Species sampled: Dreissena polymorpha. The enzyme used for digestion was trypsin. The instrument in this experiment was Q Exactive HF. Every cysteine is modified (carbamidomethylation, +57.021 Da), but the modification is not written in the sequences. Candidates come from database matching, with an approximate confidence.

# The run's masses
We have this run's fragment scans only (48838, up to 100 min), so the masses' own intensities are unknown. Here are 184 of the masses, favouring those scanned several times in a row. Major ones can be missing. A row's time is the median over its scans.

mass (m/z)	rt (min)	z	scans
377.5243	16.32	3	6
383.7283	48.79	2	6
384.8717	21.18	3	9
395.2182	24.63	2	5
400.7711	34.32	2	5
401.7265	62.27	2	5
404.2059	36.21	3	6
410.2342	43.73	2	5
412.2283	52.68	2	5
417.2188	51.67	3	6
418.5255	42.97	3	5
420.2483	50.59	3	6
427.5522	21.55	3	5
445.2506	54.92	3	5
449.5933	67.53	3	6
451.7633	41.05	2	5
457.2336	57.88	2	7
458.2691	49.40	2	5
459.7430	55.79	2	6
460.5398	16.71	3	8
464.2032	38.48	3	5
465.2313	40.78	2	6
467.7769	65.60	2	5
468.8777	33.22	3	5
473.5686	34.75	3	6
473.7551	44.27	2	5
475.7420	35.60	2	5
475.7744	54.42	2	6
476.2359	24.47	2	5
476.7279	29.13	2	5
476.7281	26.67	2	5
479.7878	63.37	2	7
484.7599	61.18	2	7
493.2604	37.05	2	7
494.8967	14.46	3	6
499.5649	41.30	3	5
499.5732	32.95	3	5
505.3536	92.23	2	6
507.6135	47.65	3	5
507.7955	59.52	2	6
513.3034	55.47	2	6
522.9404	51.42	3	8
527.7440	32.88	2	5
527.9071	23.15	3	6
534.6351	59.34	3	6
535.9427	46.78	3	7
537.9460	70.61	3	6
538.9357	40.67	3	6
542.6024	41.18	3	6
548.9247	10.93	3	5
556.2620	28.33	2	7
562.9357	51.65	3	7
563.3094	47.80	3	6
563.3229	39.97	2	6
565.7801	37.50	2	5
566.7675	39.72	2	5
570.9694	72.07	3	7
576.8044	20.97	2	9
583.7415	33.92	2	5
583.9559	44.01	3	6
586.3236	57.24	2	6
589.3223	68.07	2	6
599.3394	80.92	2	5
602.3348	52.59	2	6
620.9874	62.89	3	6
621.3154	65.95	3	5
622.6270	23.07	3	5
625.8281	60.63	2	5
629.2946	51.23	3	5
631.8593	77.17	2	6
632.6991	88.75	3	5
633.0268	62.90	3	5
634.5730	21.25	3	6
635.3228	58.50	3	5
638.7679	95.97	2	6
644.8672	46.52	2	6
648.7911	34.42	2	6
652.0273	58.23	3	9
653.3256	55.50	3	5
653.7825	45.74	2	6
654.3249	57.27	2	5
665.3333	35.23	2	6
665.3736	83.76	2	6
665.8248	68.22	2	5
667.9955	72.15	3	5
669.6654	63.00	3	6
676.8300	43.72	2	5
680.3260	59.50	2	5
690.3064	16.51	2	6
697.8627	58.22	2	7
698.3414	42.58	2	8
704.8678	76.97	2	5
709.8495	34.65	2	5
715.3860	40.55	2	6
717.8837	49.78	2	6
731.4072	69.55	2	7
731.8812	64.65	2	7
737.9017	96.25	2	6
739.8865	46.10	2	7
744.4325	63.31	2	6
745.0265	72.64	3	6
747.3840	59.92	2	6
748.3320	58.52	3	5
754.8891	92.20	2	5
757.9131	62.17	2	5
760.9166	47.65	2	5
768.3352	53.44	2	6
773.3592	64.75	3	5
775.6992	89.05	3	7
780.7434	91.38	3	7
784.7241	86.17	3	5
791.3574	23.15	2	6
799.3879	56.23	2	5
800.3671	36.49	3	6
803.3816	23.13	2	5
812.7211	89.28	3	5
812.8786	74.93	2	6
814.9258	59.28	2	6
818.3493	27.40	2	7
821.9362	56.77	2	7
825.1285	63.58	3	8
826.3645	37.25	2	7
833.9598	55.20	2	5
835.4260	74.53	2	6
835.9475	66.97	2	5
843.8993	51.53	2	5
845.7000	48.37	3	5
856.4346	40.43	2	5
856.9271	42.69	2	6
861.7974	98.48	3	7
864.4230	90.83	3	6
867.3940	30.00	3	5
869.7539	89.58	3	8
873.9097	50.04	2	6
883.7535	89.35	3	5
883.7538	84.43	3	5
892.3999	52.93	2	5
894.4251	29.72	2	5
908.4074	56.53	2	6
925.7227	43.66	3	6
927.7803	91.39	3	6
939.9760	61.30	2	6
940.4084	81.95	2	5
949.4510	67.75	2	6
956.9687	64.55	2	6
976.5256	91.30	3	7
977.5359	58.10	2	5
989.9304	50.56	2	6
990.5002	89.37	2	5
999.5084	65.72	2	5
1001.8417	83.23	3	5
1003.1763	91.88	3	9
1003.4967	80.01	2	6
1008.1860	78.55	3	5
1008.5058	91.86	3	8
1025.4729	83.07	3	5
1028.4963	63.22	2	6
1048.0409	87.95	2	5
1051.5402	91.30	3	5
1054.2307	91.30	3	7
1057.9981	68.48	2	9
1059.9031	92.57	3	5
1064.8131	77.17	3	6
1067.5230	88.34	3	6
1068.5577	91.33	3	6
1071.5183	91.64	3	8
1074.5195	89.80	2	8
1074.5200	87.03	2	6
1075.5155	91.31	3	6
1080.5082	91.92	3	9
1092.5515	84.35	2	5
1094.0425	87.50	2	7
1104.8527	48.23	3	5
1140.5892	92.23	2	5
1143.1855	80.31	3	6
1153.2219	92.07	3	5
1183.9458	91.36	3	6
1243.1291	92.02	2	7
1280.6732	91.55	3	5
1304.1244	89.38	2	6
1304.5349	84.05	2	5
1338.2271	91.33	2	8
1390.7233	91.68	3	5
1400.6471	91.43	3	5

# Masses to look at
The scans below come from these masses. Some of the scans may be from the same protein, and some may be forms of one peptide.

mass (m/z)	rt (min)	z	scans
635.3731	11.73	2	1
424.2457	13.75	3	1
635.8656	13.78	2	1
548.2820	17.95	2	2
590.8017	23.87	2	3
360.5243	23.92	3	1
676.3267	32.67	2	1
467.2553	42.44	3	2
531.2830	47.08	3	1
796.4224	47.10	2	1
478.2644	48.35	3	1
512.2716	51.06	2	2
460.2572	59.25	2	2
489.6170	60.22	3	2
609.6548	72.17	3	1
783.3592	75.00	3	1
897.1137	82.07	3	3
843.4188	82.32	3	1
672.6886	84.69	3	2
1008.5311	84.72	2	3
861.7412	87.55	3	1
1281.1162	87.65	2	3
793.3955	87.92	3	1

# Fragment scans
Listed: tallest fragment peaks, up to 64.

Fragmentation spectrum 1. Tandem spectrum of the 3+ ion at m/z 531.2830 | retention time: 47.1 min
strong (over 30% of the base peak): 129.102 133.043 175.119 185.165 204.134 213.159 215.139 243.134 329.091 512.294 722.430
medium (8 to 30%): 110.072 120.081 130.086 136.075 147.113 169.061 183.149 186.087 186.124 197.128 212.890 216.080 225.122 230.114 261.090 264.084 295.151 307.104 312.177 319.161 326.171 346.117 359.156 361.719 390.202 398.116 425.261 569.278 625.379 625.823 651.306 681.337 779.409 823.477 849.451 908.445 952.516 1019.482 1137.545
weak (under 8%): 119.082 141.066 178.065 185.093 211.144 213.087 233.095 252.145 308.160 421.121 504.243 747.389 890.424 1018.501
Proposed sequence: VLELTQEKFNADGK
Certainty: 0.99
Source protein: Aminopeptidase (DPMN_188354, A0A9D4DQQ9)
Marked peaks: 120.081 immonium F, 129.102 y1-H2O, 130.086 y1-NH3, 147.113 y1, 185.165 a2, 186.124 y2-H2O, 204.134 y2, 213.159 b2, 319.161 y3, 359.156 internal-TQE, 390.202 y4, 504.243 y5, 569.278 y10++, 625.823 y11++, 651.306 y6, 681.337 y12-H2O++, 779.409 y7, 890.424 y8-H2O, 908.445 y8, 1018.501 y9-H2O, 1019.482 y9-NH3, 1137.545 y10

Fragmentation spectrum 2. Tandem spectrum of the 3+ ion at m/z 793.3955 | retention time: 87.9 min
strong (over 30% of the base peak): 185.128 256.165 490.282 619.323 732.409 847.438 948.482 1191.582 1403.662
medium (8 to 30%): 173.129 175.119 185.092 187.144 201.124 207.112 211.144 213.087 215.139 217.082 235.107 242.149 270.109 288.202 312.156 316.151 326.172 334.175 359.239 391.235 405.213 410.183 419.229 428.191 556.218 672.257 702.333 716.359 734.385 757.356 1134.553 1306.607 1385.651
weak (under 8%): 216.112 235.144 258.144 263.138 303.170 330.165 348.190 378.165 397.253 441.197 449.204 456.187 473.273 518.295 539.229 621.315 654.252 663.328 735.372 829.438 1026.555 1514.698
Proposed sequence: ALAYVDTLQPDGWTDIEMALR
Certainty: 0.99
Source protein: Uncharacterized protein (DPMN_117771, A0A9D4JPL9)
Marked peaks: 175.119 y1, 185.092 internal-PD-CO, 185.128 b2, 187.144 internal-TL-CO, 207.112 internal-AY-CO, 213.087 internal-PD, 215.139 internal-TL, 217.082 internal-DT, 235.107 internal-AY, 235.144 internal-YV-CO, 242.149 internal-LQ, 256.165 b3, 263.138 internal-YV, 270.109 internal-PDG, 288.202 y2, 312.156 internal-DTL-H2O, 316.151 internal-VDT, 330.165 internal-DTL, 334.175 internal-AYV, 348.190 internal-LAY, 359.239 y3, 378.165 internal-YVD, 391.235 a4, 419.229 b4, 449.204 internal-AYVD, 456.187 internal-PDGW, 490.282 y4, 518.295 b5, 619.323 y5, 702.333 y12++, 716.359 b7-H2O, 732.409 y6, 757.356 y13-H2O++, 829.438 b8-H2O, 847.438 y7, 948.482 y8, 1134.553 y9, 1191.582 y10, 1306.607 y11, 1385.651 y12-H2O, 1403.662 y12

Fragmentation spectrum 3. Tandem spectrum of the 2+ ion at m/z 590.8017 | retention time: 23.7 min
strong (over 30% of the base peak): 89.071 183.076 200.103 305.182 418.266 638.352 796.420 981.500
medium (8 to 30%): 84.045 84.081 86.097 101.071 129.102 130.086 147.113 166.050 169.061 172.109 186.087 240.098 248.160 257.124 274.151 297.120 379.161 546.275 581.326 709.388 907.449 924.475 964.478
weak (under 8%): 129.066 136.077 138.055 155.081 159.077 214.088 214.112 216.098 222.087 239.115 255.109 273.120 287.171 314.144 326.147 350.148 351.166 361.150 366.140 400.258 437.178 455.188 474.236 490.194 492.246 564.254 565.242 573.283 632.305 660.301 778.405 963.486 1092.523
Proposed sequence: AQGQSAGYIGTK
Certainty: 0.99
Source protein: Uncharacterized protein (DPMN_117771, A0A9D4JPL9)
Marked peaks: 84.045 immonium Q-NH3, 84.081 immonium K-NH3, 86.097 immonium L/I, 101.071 immonium Q, 129.066 internal-AG, 129.102 y1-H2O, 130.086 y1-NH3, 136.077 immonium Y, 147.113 y1, 159.077 internal-SA, 172.109 a2, 183.076 b2-NH3, 186.087 internal-QG, 200.103 b2, 216.098 internal-QS, 239.115 b3-H2O, 240.098 b3-NH3, 248.160 y2, 255.109 internal-GQS-H2O, 257.124 b3, 273.120 internal-GQS, 287.171 y3-H2O, 305.182 y3, 314.144 internal-QGQ, 379.161 internal-SAGY, 400.258 y4-H2O, 418.266 y4, 455.188 b5-NH3, 546.275 y11-H2O++, 581.326 y5, 638.352 y6, 709.388 y7, 778.405 y8-H2O, 796.420 y8, 907.449 y9-NH3, 924.475 y9, 963.486 y10-H2O, 964.478 y10-NH3, 981.500 y10, 1092.523 y11-NH3

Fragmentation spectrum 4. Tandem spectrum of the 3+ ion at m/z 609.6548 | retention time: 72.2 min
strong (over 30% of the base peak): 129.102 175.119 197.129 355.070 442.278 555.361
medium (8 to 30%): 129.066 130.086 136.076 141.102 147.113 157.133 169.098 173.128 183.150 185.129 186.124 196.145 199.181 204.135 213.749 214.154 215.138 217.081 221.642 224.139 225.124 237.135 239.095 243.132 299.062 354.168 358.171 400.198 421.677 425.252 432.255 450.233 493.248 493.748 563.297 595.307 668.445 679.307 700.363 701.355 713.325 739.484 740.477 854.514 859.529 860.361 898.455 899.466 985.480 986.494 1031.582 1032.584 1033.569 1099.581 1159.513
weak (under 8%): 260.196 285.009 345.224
Proposed sequence: VHYPSEM[+15.9949]LDALIPAVR
Certainty: 0.99
Source protein: Aminopeptidase (DPMN_188354, A0A9D4DQQ9)
Marked peaks: 136.076 immonium Y, 175.119 y1, 221.642 y4++, 237.135 b2, 345.224 y3, 400.198 b3, 421.677 b7-H2O++, 425.252 y4-NH3, 442.278 y4, 555.361 y5, 668.445 y6, 713.325 b6, 739.484 y7, 854.514 y8, 860.361 b7, 1159.513 b10

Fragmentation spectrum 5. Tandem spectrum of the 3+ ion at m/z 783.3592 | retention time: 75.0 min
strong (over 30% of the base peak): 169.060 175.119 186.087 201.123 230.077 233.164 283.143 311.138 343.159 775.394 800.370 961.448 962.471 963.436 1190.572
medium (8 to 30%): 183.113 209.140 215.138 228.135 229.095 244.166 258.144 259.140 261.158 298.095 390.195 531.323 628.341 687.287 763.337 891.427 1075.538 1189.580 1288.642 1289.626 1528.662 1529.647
Proposed sequence: FYAWETNM[+15.9949]VDIADEDVKER at M+1
Certainty: 0.80
Other candidates: FYAW[+15.9949]ETNMVDIADEDVKER at M+1 (0.10)
The doubt is over which residue is modified.
Source protein: Uncharacterized protein (DPMN_117771, A0A9D4JPL9)
Marked peaks, taking the likeliest candidate: 175.119 y1, 283.143 a2, 311.138 b2, 531.323 y4, 628.341 y5-H2O, 775.394 y6, 961.448 y8, 1189.580 y10, 1288.642 y11

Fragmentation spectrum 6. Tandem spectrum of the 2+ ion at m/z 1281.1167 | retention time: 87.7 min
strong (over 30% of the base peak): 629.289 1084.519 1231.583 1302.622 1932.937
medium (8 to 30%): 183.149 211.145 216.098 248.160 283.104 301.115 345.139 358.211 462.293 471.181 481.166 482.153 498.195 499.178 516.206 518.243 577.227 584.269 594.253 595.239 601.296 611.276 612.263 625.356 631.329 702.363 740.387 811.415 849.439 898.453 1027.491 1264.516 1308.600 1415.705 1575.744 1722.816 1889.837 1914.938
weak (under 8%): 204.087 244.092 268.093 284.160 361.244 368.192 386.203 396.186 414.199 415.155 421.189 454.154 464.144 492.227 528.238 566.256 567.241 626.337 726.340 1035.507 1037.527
Proposed sequence: TNEGNIPIFCLAFGESADYTLTK
Certainty: 0.99
Source protein: Uncharacterized protein (DPMN_117771, A0A9D4JPL9)
Marked peaks: 183.149 internal-IP-CO, 211.145 internal-IP, 216.098 b2, 244.092 internal-NE, 248.160 y2, 283.104 internal-NEG-H2O, 301.115 internal-NEG, 345.139 b3, 358.211 internal-PIF, 361.244 y3, 414.199 internal-EGNI, 415.155 internal-NEGN, 421.189 internal-IFC, 462.293 y4, 492.227 internal-FCLA, 498.195 b5-H2O, 499.178 b5-NH3, 516.206 b5, 518.243 internal-PIFC, 601.296 a6, 611.276 b6-H2O, 612.263 b6-NH3, 625.356 y5, 629.289 b6, 631.329 internal-PIFCL, 702.363 internal-PIFCLA, 726.340 b7, 740.387 y6, 811.415 y7, 898.453 y8, 1027.491 y9, 1084.519 y10, 1231.583 y11, 1302.622 y12, 1415.705 y13, 1575.744 y14, 1722.816 y15, 1914.938 y17-H2O, 1932.937 y17

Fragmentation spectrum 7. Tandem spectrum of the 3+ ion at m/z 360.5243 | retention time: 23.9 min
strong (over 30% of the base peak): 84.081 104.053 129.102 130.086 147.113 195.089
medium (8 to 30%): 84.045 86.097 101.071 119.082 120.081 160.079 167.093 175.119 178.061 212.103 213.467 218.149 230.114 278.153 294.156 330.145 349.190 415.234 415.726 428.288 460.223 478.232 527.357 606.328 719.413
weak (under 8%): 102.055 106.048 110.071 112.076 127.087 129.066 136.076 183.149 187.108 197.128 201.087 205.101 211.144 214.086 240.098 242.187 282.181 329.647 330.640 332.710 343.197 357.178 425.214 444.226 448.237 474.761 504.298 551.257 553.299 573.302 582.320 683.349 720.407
Proposed sequence: MTQLKEAMK
Certainty: 0.99
Source protein: Uncharacterized protein (DPMN_117771, A0A9D4JPL9)
Marked peaks: 84.045 immonium E-H2O, 84.081 immonium K-NH3, 86.097 immonium L/I, 101.071 immonium Q, 102.055 immonium E, 104.053 immonium M, 129.102 y1-H2O, 130.086 y1-NH3, 147.113 y1, 205.101 a2, 278.153 y2, 343.197 internal-TQL, 349.190 y3, 415.234 y7-H2O++, 415.726 y7-NH3++, 460.223 y4-H2O, 474.761 y8++, 478.232 y4, 606.328 y5, 719.413 y6

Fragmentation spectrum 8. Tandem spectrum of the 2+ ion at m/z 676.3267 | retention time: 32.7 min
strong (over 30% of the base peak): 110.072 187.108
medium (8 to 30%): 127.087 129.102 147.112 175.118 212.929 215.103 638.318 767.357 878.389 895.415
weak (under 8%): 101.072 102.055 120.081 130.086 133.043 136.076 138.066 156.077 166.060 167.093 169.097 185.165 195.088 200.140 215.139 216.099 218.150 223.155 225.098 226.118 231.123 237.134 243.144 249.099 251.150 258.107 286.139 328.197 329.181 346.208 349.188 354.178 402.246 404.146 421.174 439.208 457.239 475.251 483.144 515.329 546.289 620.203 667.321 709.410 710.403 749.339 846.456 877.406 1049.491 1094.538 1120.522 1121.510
Proposed sequence: DVAK[+43.0058]QEYEQAK
Certainty: 0.90
Source protein: Uncharacterized protein (DPMN_117771, A0A9D4JPL9)
Marked peaks: 101.072 immonium Q, 102.055 immonium E, 129.102 y1-H2O, 130.086 y1-NH3, 136.076 immonium Y, 147.112 y1, 187.108 a2, 200.140 y2-H2O, 215.103 b2, 218.150 y2, 243.144 internal-AK[+43.0058], 258.107 internal-QE, 286.139 b3, 328.197 y3-H2O, 329.181 y3-NH3, 346.208 y3, 421.174 internal-QEY, 439.208 b7++, 457.239 b4, 475.251 y4, 638.318 y5, 667.321 precursor-H2O++, 749.339 y6-H2O, 767.357 y6, 877.406 b7, 878.389 y7-NH3, 895.415 y7, 1049.491 y8-NH3, 1120.522 y9-NH3

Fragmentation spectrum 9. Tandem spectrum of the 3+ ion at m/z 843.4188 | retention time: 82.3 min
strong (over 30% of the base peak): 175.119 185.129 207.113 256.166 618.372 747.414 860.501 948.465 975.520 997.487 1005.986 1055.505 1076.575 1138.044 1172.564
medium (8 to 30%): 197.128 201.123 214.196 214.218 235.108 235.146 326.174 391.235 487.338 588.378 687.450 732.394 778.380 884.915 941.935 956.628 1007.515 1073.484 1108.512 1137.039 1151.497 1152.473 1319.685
Proposed sequence: ALAYVDTLQPDGWTDIEMALRK, carrying a sodium ion in place of a proton (+21.982 Da) at an undetermined site
Certainty: 0.90
Source protein: Uncharacterized protein (DPMN_117771, A0A9D4JPL9)
Marked peaks: 185.129 b2, 207.113 internal-AY-CO, 235.108 internal-AY, 256.166 b3, 487.338 y4, 618.372 y5, 747.414 y6, 860.501 y7, 948.465 y16++, 975.520 b9, 997.487 y17-NH3++, 1005.986 y17++, 1055.505 y18++, 1076.575 y9, 1137.039 y19++, 1172.564 y20++, 1319.685 y11

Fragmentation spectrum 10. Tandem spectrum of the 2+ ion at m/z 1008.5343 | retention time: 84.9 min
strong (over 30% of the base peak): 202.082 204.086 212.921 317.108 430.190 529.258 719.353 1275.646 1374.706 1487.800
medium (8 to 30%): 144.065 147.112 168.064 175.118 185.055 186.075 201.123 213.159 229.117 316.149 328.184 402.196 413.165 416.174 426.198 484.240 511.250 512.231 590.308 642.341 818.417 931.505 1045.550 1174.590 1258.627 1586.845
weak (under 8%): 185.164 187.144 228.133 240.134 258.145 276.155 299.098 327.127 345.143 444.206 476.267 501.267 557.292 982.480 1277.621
Proposed sequence: NSDIVIVTENIVENTVEK
Certainty: 0.90
Source protein: Uncharacterized protein (DPMN_117771, A0A9D4JPL9)
Marked peaks: 147.112 y1, 185.055 b2-NH3, 185.164 internal-IV-CO, 201.123 internal-VT, 202.082 b2, 213.159 internal-IV, 228.133 internal-NI, 229.117 internal-DI, 258.145 y2-H2O, 276.155 y2, 299.098 b3-H2O, 316.149 internal-SDI, 317.108 b3, 328.184 internal-DIV, 402.196 a4, 413.165 b4-NH3, 430.190 b4, 444.206 internal-VTEN, 476.267 y4, 501.267 a5, 511.250 b5-H2O, 512.231 b5-NH3, 529.258 b5, 590.308 y5, 642.341 b6, 719.353 y6, 818.417 y7, 931.505 y8, 1045.550 y9, 1174.590 y10, 1258.627 y11-NH3, 1275.646 y11, 1374.706 y12, 1487.800 y13, 1586.845 y14

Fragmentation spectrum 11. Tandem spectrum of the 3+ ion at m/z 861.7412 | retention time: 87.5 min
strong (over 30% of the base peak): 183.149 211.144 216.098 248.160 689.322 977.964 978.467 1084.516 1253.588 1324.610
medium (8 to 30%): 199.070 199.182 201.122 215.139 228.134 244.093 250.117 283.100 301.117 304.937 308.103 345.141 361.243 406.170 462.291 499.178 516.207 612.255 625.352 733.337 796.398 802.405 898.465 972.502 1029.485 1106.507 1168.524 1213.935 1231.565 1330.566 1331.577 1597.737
Compared with scan 6, this peptide measures about 21.98 Da heavier. Recurring here: scan 6's b2, b3, b5, y2, y3, y4, y5 and y8. Moved by the same mass: that scan's y10 to 1106.507, y11 to 1253.588, y12 to 1324.610, y14 to 1597.737.
Proposed sequence: TNEGNIPIFCLAFGESADYTLTK and a sodium ion in place of a proton (+21.982 Da), position not fixed by the fragments
Certainty: 0.90
Source protein: Uncharacterized protein (DPMN_117771, A0A9D4JPL9)
Marked peaks: 183.149 internal-IP-CO, 199.070 b2-NH3, 211.144 internal-IP, 215.139 internal-TL, 216.098 b2, 228.134 internal-NI, 244.093 internal-NE, 248.160 y2, 301.117 internal-NEG, 345.141 b3, 361.243 y3, 462.291 y4, 499.178 b5-NH3, 516.207 b5, 612.255 b6-NH3, 625.352 y5, 898.465 y8, 977.964 y17++, 978.467 y17++ 13C, 1106.507 y10, 1253.588 y11, 1324.610 y12, 1597.737 y14

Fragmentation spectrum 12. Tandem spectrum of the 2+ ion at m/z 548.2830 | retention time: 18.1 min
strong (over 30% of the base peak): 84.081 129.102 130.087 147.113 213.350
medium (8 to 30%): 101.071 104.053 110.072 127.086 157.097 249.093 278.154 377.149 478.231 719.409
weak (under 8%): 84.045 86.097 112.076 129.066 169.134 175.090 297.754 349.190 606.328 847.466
Relative to scan 7, this peptide measures about 16.00 Da heavier. The peaks in common include that scan's y1, y2, y3, y4, y5 and y6.
Proposed sequence: M[+15.9949]TQLKEAMK
Certainty: 0.99
Source protein: Uncharacterized protein (DPMN_117771, A0A9D4JPL9)
Marked peaks: 84.045 immonium E-H2O, 84.081 immonium K-NH3, 86.097 immonium L/I, 101.071 immonium Q, 104.053 immonium M, 129.102 y1-H2O, 130.087 y1-NH3, 147.113 y1, 249.093 b2, 278.154 y2, 349.190 y3, 377.149 b3, 478.231 y4, 606.328 y5, 719.409 y6, 847.466 y7

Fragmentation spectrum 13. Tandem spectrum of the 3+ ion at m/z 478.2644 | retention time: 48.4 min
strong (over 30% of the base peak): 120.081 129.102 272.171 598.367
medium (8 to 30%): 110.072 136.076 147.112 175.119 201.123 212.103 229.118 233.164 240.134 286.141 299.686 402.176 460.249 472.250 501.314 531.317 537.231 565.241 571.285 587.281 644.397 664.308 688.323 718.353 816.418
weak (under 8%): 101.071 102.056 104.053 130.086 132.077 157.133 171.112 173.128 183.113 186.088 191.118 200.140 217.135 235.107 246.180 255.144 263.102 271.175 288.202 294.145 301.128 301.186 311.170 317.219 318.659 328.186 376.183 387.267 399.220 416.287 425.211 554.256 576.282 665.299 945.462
Proposed sequence: KEQGQFALDVAVK
Certainty: 0.99
Source protein: Aminopeptidase (DPMN_188354, A0A9D4DQQ9)
Marked peaks: 101.071 immonium Q, 102.056 immonium E, 120.081 immonium F, 129.102 y1-H2O, 130.086 y1-NH3, 147.112 y1, 240.134 b2-H2O, 246.180 y2, 286.141 b5++, 317.219 y3, 328.186 internal-LDV, 416.287 y4, 425.211 b4-H2O, 531.317 y5, 554.256 b5-NH3, 571.285 b5, 644.397 y6, 718.353 b6

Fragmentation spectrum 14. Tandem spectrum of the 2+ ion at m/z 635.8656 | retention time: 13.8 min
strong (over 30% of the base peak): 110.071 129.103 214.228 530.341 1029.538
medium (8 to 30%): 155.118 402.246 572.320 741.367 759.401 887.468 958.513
Proposed sequence: KLAAQNN[+0.9840]GIGRK
Certainty: 0.90
Source protein: Uncharacterized protein (DPMN_117771, A0A9D4JPL9)
Marked peaks: 129.103 y1-H2O, 530.341 y5, 759.401 y7, 887.468 y8, 958.513 y9, 1029.538 y10

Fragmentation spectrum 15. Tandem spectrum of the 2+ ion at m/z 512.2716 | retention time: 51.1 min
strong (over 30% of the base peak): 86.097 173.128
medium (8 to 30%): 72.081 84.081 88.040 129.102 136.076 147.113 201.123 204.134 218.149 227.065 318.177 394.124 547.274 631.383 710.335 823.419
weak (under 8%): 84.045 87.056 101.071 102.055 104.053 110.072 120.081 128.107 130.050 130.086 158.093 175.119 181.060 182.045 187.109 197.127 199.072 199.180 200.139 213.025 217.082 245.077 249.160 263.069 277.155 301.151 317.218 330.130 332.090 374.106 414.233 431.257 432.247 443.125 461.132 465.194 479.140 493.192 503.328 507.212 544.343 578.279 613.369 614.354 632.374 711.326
Proposed sequence: SLLYDDVAK
Certainty: 0.99
Source protein: Uncharacterized protein (DPMN_101512, A0A9D4RA48)
Marked peaks: 72.081 immonium V, 84.081 immonium K-NH3, 86.097 immonium L/I, 88.040 immonium D, 129.102 y1-H2O, 130.086 y1-NH3, 136.076 immonium Y, 147.113 y1, 173.128 a2, 200.139 y2-H2O, 201.123 b2, 218.149 y2, 249.160 internal-LY-CO, 277.155 internal-LY, 317.218 y3, 330.130 internal-DDV, 394.124 internal-YDD, 414.233 y4-H2O, 432.247 y4, 493.192 internal-YDDV, 507.212 internal-LYDD, 547.274 y5, 710.335 y6, 823.419 y7

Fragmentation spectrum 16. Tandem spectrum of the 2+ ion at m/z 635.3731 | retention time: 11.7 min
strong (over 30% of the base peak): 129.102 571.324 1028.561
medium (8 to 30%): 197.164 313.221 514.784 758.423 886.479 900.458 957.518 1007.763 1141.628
Against scan 14, the neutral mass is about 0.98 Da lighter. Shifted by that mass: scan 14's y7 to 758.423, y8 to 886.479, y9 to 957.518, y10 to 1028.561.
Proposed sequence: KLAAQNNGIGRK
Certainty: 0.90
Source protein: Uncharacterized protein (DPMN_117771, A0A9D4JPL9)
Marked peaks: 129.102 y1-H2O, 313.221 b3, 514.784 y10++, 571.324 y11++, 758.423 y7, 886.479 y8, 957.518 y9, 1028.561 y10, 1141.628 y11

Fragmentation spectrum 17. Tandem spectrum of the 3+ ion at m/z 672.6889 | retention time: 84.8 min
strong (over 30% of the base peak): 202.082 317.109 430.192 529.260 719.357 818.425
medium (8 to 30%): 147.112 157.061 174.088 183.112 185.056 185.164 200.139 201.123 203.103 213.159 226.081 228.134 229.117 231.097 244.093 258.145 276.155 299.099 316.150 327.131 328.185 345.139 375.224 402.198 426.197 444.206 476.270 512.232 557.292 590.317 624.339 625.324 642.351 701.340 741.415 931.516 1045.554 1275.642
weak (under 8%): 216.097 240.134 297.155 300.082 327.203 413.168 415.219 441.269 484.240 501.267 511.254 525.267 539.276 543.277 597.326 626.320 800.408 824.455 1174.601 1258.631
The same neutral mass as scan 10, at another charge and at about the same time. Recurring here: scan 10's y4, y5, y6, y7, y8, y9, y10 and y11.
Proposed sequence: NSDIVIVTENIVENTVEK
Certainty: 0.99
Source protein: Uncharacterized protein (DPMN_117771, A0A9D4JPL9)
Marked peaks: 147.112 y1, 174.088 a2, 183.112 internal-VT-H2O, 185.056 b2-NH3, 185.164 internal-IV-CO, 200.139 internal-NI-CO, 201.123 internal-VT, 202.082 b2, 203.103 internal-TE-CO, 213.159 internal-IV, 216.097 internal-NT, 226.081 internal-EN-H2O, 228.134 internal-NI, 229.117 internal-DI, 231.097 internal-TE, 244.093 internal-EN, 258.145 y2-H2O, 276.155 y2, 299.099 b3-H2O, 300.082 b3-NH3, 316.150 internal-SDI, 317.109 b3, 327.131 internal-TEN-H2O, 327.203 internal-NIV, 328.185 internal-DIV, 345.139 internal-TEN, 375.224 y3, 402.198 a4, 413.168 b4-NH3, 415.219 internal-SDIV, 430.192 b4, 441.269 internal-DIVI, 444.206 internal-VTEN, 476.270 y4, 501.267 a5, 511.254 b5-H2O, 512.232 b5-NH3, 529.260 b5, 590.317 y5, 624.339 b6-H2O, 625.324 b6-NH3, 642.351 b6, 701.340 y6-H2O, 719.357 y6, 741.415 b7, 800.408 y7-H2O, 818.425 y7, 824.455 b8-H2O, 931.516 y8, 1045.554 y9, 1174.601 y10, 1258.631 y11-NH3, 1275.642 y11

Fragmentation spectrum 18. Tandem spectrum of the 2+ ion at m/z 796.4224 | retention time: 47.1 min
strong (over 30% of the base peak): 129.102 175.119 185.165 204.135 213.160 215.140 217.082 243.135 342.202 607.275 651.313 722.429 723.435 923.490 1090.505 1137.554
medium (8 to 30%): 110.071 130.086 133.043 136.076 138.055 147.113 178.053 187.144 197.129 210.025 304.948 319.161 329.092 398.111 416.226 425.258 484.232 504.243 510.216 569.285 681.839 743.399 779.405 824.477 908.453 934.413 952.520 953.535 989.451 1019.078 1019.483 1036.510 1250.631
The same neutral mass as scan 1, in a different charge state and at about the same time. Shared peaks include scan 1's y2, y3, y5, y6, y7, y8, y10 and y10++.
Proposed sequence: VLELTQEKFNADGK
Certainty: 0.99
Source protein: Aminopeptidase (DPMN_188354, A0A9D4DQQ9)
Marked peaks: 129.102 y1-H2O, 130.086 y1-NH3, 147.113 y1, 185.165 a2, 187.144 internal-LT-CO, 197.129 internal-LT-H2O, 204.135 y2, 213.160 b2, 215.140 internal-LT, 243.135 internal-LE, 319.161 y3, 342.202 b3, 504.243 y5, 569.285 y10++, 651.313 y6, 681.839 y12-NH3++, 779.405 y7, 908.453 y8, 1019.483 y9-NH3, 1036.510 y9, 1137.554 y10, 1250.631 y11

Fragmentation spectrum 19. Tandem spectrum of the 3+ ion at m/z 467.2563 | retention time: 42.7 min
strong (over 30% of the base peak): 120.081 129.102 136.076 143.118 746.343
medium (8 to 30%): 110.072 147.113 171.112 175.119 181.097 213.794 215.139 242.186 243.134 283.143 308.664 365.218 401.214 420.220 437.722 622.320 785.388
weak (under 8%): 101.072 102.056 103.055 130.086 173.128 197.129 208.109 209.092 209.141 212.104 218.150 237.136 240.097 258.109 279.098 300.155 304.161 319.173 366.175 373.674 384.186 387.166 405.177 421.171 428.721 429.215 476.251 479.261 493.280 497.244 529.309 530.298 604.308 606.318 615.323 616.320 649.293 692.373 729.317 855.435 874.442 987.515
Proposed sequence: GIELLKPNDTSGR
Certainty: 0.99
Source protein: Uncharacterized protein (DPMN_117771, A0A9D4JPL9)
Marked peaks: 102.056 immonium E, 143.118 a2, 171.112 b2, 175.119 y1, 300.155 b3, 319.173 y3, 373.674 y7++, 420.220 y4, 428.721 y8-H2O++, 437.722 y8++, 606.318 y11-H2O++, 615.323 y11++, 649.293 y6, 729.317 y7-NH3, 746.343 y7, 874.442 y8, 987.515 y9

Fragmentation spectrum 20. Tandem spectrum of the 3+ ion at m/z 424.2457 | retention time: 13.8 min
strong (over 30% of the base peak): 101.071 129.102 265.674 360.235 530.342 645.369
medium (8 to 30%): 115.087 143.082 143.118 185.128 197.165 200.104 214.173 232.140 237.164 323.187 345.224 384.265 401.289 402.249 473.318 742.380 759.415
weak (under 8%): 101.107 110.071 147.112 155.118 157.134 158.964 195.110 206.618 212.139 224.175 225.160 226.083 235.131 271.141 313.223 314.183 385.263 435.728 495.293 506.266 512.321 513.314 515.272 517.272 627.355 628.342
Against scan 16, the neutral mass is about 0.98 Da heavier. The peaks in common include that scan's b3. Shifted by that mass, divided by the ion's charge: that scan's y7 to 759.415, y10++ to 515.272.
Proposed sequence: KLAAQNN[+0.9840]GIGRK
Certainty: 0.99
Source protein: Uncharacterized protein (DPMN_117771, A0A9D4JPL9)
Marked peaks: 101.071 immonium Q, 101.107 a1, 115.087 internal-AA-CO, 129.102 y1-H2O, 143.082 internal-AA, 147.112 y1, 157.134 internal-LA-CO, 185.128 internal-LA, 200.104 internal-AQ, 224.175 b2-H2O, 225.160 b2-NH3, 237.164 y4++, 265.674 y5++, 271.141 internal-AAQ, 313.223 b3, 323.187 y6++, 360.235 y3, 384.265 b4, 435.728 y8-NH3++, 473.318 y4, 495.293 b5-NH3, 512.321 b5, 513.314 y5-NH3, 515.272 y10++, 530.342 y5, 628.342 y6-NH3, 645.369 y6, 742.380 y7-NH3, 759.415 y7

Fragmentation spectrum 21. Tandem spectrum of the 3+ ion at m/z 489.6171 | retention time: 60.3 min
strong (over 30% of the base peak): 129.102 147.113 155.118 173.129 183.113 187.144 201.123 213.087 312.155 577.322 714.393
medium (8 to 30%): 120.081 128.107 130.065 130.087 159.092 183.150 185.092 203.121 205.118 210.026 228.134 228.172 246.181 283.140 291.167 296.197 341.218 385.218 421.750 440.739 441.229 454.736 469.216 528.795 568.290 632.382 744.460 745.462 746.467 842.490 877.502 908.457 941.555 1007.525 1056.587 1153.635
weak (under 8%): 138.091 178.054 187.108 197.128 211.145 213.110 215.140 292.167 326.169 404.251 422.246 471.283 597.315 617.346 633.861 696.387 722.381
Proposed sequence: VTLPDVKPNAWVK
Certainty: 0.99
Source protein: Aminopeptidase (DPMN_188354, A0A9D4DQQ9)
Marked peaks: 129.102 y1-H2O, 130.087 y1-NH3, 147.113 y1, 159.092 immonium W, 173.129 a2, 183.113 b2-H2O, 201.123 b2, 228.172 y2-H2O, 246.181 y2, 283.140 internal-PNA, 296.197 b3-H2O, 312.155 internal-PDV, 326.169 internal-LPD, 385.218 y10+++, 421.750 y7++, 471.283 y8++, 528.795 y9++, 568.290 internal-PNAWV, 577.322 y10++, 617.346 y5, 633.861 y11++, 714.393 y6, 842.490 y7, 941.555 y8, 1056.587 y9, 1153.635 y10

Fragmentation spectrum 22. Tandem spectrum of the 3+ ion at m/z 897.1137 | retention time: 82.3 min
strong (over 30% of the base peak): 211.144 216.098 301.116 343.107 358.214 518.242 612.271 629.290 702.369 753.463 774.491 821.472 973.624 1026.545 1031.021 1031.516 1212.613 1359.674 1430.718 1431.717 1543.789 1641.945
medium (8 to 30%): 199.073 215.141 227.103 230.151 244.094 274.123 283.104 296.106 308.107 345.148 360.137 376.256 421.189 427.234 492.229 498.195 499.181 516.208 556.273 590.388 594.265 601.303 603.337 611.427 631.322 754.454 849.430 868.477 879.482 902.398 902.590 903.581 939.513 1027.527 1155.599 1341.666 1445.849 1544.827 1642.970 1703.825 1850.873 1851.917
Compared with scan 6, the neutral mass is about 128.10 Da heavier. Recurring here: that scan's b2, b5 and b6. Shifted by that mass: that scan's y2 to 376.256 (y3 here), y4 to 590.388 (y5 here), y6 to 868.477 (y7 here), y7 to 939.513 (y8 here), y8 to 1026.545 (y9 here).
Proposed sequence: TNEGNIPIFCLAFGESADYTLTKK
Certainty: 0.99
Source protein: Uncharacterized protein (DPMN_117771, A0A9D4JPL9)
Marked peaks: 199.073 b2-NH3, 211.144 internal-IP, 215.141 internal-TL, 216.098 b2, 230.151 internal-TK, 244.094 internal-NE, 274.123 internal-CL, 283.104 internal-NEG-H2O, 301.116 internal-NEG, 308.107 internal-FC, 358.214 internal-PIF, 376.256 y3, 421.189 internal-IFC, 492.229 internal-FCLA, 498.195 b5-H2O, 499.181 b5-NH3, 516.208 b5, 518.242 internal-PIFC, 590.388 y5, 612.271 b6-NH3, 629.290 b6, 702.369 internal-PIFCLA, 868.477 y7, 939.513 y8, 1026.545 y9, 1031.021 y18++, 1031.516 y18++ 13C, 1155.599 y10, 1212.613 y11, 1341.666 y12-H2O, 1359.674 y12, 1430.718 y13, 1431.717 y13 13C, 1543.789 y14, 1703.825 y15

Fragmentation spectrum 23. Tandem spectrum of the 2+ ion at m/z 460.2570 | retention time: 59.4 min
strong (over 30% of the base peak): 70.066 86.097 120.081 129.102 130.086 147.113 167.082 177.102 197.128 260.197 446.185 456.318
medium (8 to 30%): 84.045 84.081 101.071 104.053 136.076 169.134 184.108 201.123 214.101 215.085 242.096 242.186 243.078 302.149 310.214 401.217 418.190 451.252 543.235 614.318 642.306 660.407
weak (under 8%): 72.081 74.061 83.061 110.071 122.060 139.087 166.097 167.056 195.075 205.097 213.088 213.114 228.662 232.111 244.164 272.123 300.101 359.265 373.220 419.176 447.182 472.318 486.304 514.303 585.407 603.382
Proposed sequence: QMGFPVIK
Certainty: 0.99
Source protein: Aminopeptidase (DPMN_188354, A0A9D4DQQ9)
Marked peaks: 70.066 immonium P, 72.081 immonium V, 84.045 immonium Q-NH3, 84.081 immonium K-NH3, 86.097 immonium L/I, 101.071 a1, 104.053 immonium M, 120.081 immonium F, 129.102 y1-H2O, 130.086 y1-NH3, 147.113 y1, 169.134 internal-PV-CO, 177.102 internal-GF-CO, 197.128 internal-PV, 205.097 internal-GF, 228.662 y4++, 232.111 a2, 242.096 b2-H2O, 242.186 y2-H2O, 243.078 b2-NH3, 260.197 y2, 300.101 b3-NH3, 302.149 internal-GFP, 310.214 internal-PVI, 359.265 y3, 401.217 internal-GFPV, 446.185 b4-H2O, 451.252 precursor-H2O++, 456.318 y4, 543.235 b5-H2O, 603.382 y5, 642.306 b6-H2O, 660.407 y6

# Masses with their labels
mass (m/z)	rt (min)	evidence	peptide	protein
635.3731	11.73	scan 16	KLAAQNNGIGRK	Uncharacterized protein (A0A9D4JPL9)
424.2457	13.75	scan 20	KLAAQNN[+0.9840]GIGRK	Uncharacterized protein (A0A9D4JPL9)
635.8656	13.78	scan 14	KLAAQNN[+0.9840]GIGRK	Uncharacterized protein (A0A9D4JPL9)
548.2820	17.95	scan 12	M[+15.9949]TQLKEAMK	Uncharacterized protein (A0A9D4JPL9)
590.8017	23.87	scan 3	AQGQSAGYIGTK	Uncharacterized protein (A0A9D4JPL9)
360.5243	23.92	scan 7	MTQLKEAMK	Uncharacterized protein (A0A9D4JPL9)
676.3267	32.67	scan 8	DVAK[+43.0058]QEYEQAK	Uncharacterized protein (A0A9D4JPL9)
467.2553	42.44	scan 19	GIELLKPNDTSGR	Uncharacterized protein (A0A9D4JPL9)
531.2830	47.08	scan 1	VLELTQEKFNADGK	Aminopeptidase (A0A9D4DQQ9)
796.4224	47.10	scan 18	VLELTQEKFNADGK	Aminopeptidase (A0A9D4DQQ9)
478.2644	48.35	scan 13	KEQGQFALDVAVK	Aminopeptidase (A0A9D4DQQ9)
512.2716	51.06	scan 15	SLLYDDVAK	Uncharacterized protein (A0A9D4RA48)
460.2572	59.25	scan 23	QMGFPVIK	Aminopeptidase (A0A9D4DQQ9)
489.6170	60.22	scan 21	VTLPDVKPNAWVK	Aminopeptidase (A0A9D4DQQ9)
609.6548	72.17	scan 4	VHYPSEM[+15.9949]LDALIPAVR	Aminopeptidase (A0A9D4DQQ9)
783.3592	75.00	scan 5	FYAWETNM[+15.9949]VDIADEDVKER at M+1 (site uncertain)	Uncharacterized protein (A0A9D4JPL9)
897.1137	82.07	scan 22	TNEGNIPIFCLAFGESADYTLTKK	Uncharacterized protein (A0A9D4JPL9)
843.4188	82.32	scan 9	ALAYVDTLQPDGWTDIEMALRK and a sodium ion in place of a proton (+21.982 Da), position not fixed by the fragments	Uncharacterized protein (A0A9D4JPL9)
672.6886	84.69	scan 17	NSDIVIVTENIVENTVEK	Uncharacterized protein (A0A9D4JPL9)
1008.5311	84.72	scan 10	NSDIVIVTENIVENTVEK	Uncharacterized protein (A0A9D4JPL9)
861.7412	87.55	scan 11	TNEGNIPIFCLAFGESADYTLTK + a sodium ion in place of a proton (+21.982 Da) (site open)	Uncharacterized protein (A0A9D4JPL9)
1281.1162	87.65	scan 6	TNEGNIPIFCLAFGESADYTLTK	Uncharacterized protein (A0A9D4JPL9)
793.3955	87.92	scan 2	ALAYVDTLQPDGWTDIEMALR	Uncharacterized protein (A0A9D4JPL9)

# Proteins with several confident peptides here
- Scans 1, 4, 13, 18, 21 and 23: 5 peptides of Aminopeptidase (DPMN_188354, A0A9D4DQQ9). These scans cover residues 314-326, 539-546, 557-570, 607-619 and 630-645 of its 757 residues.
- Scans 2, 3, 5, 6, 7, 8, 9, 10, 11, 12, 14, 16, 17, 19, 20 and 22: 11 peptides of Uncharacterized protein (DPMN_117771, A0A9D4JPL9). These scans cover residues 95-117, 289-297, 318-371, 403-437 and 520-537 of its 884 residues.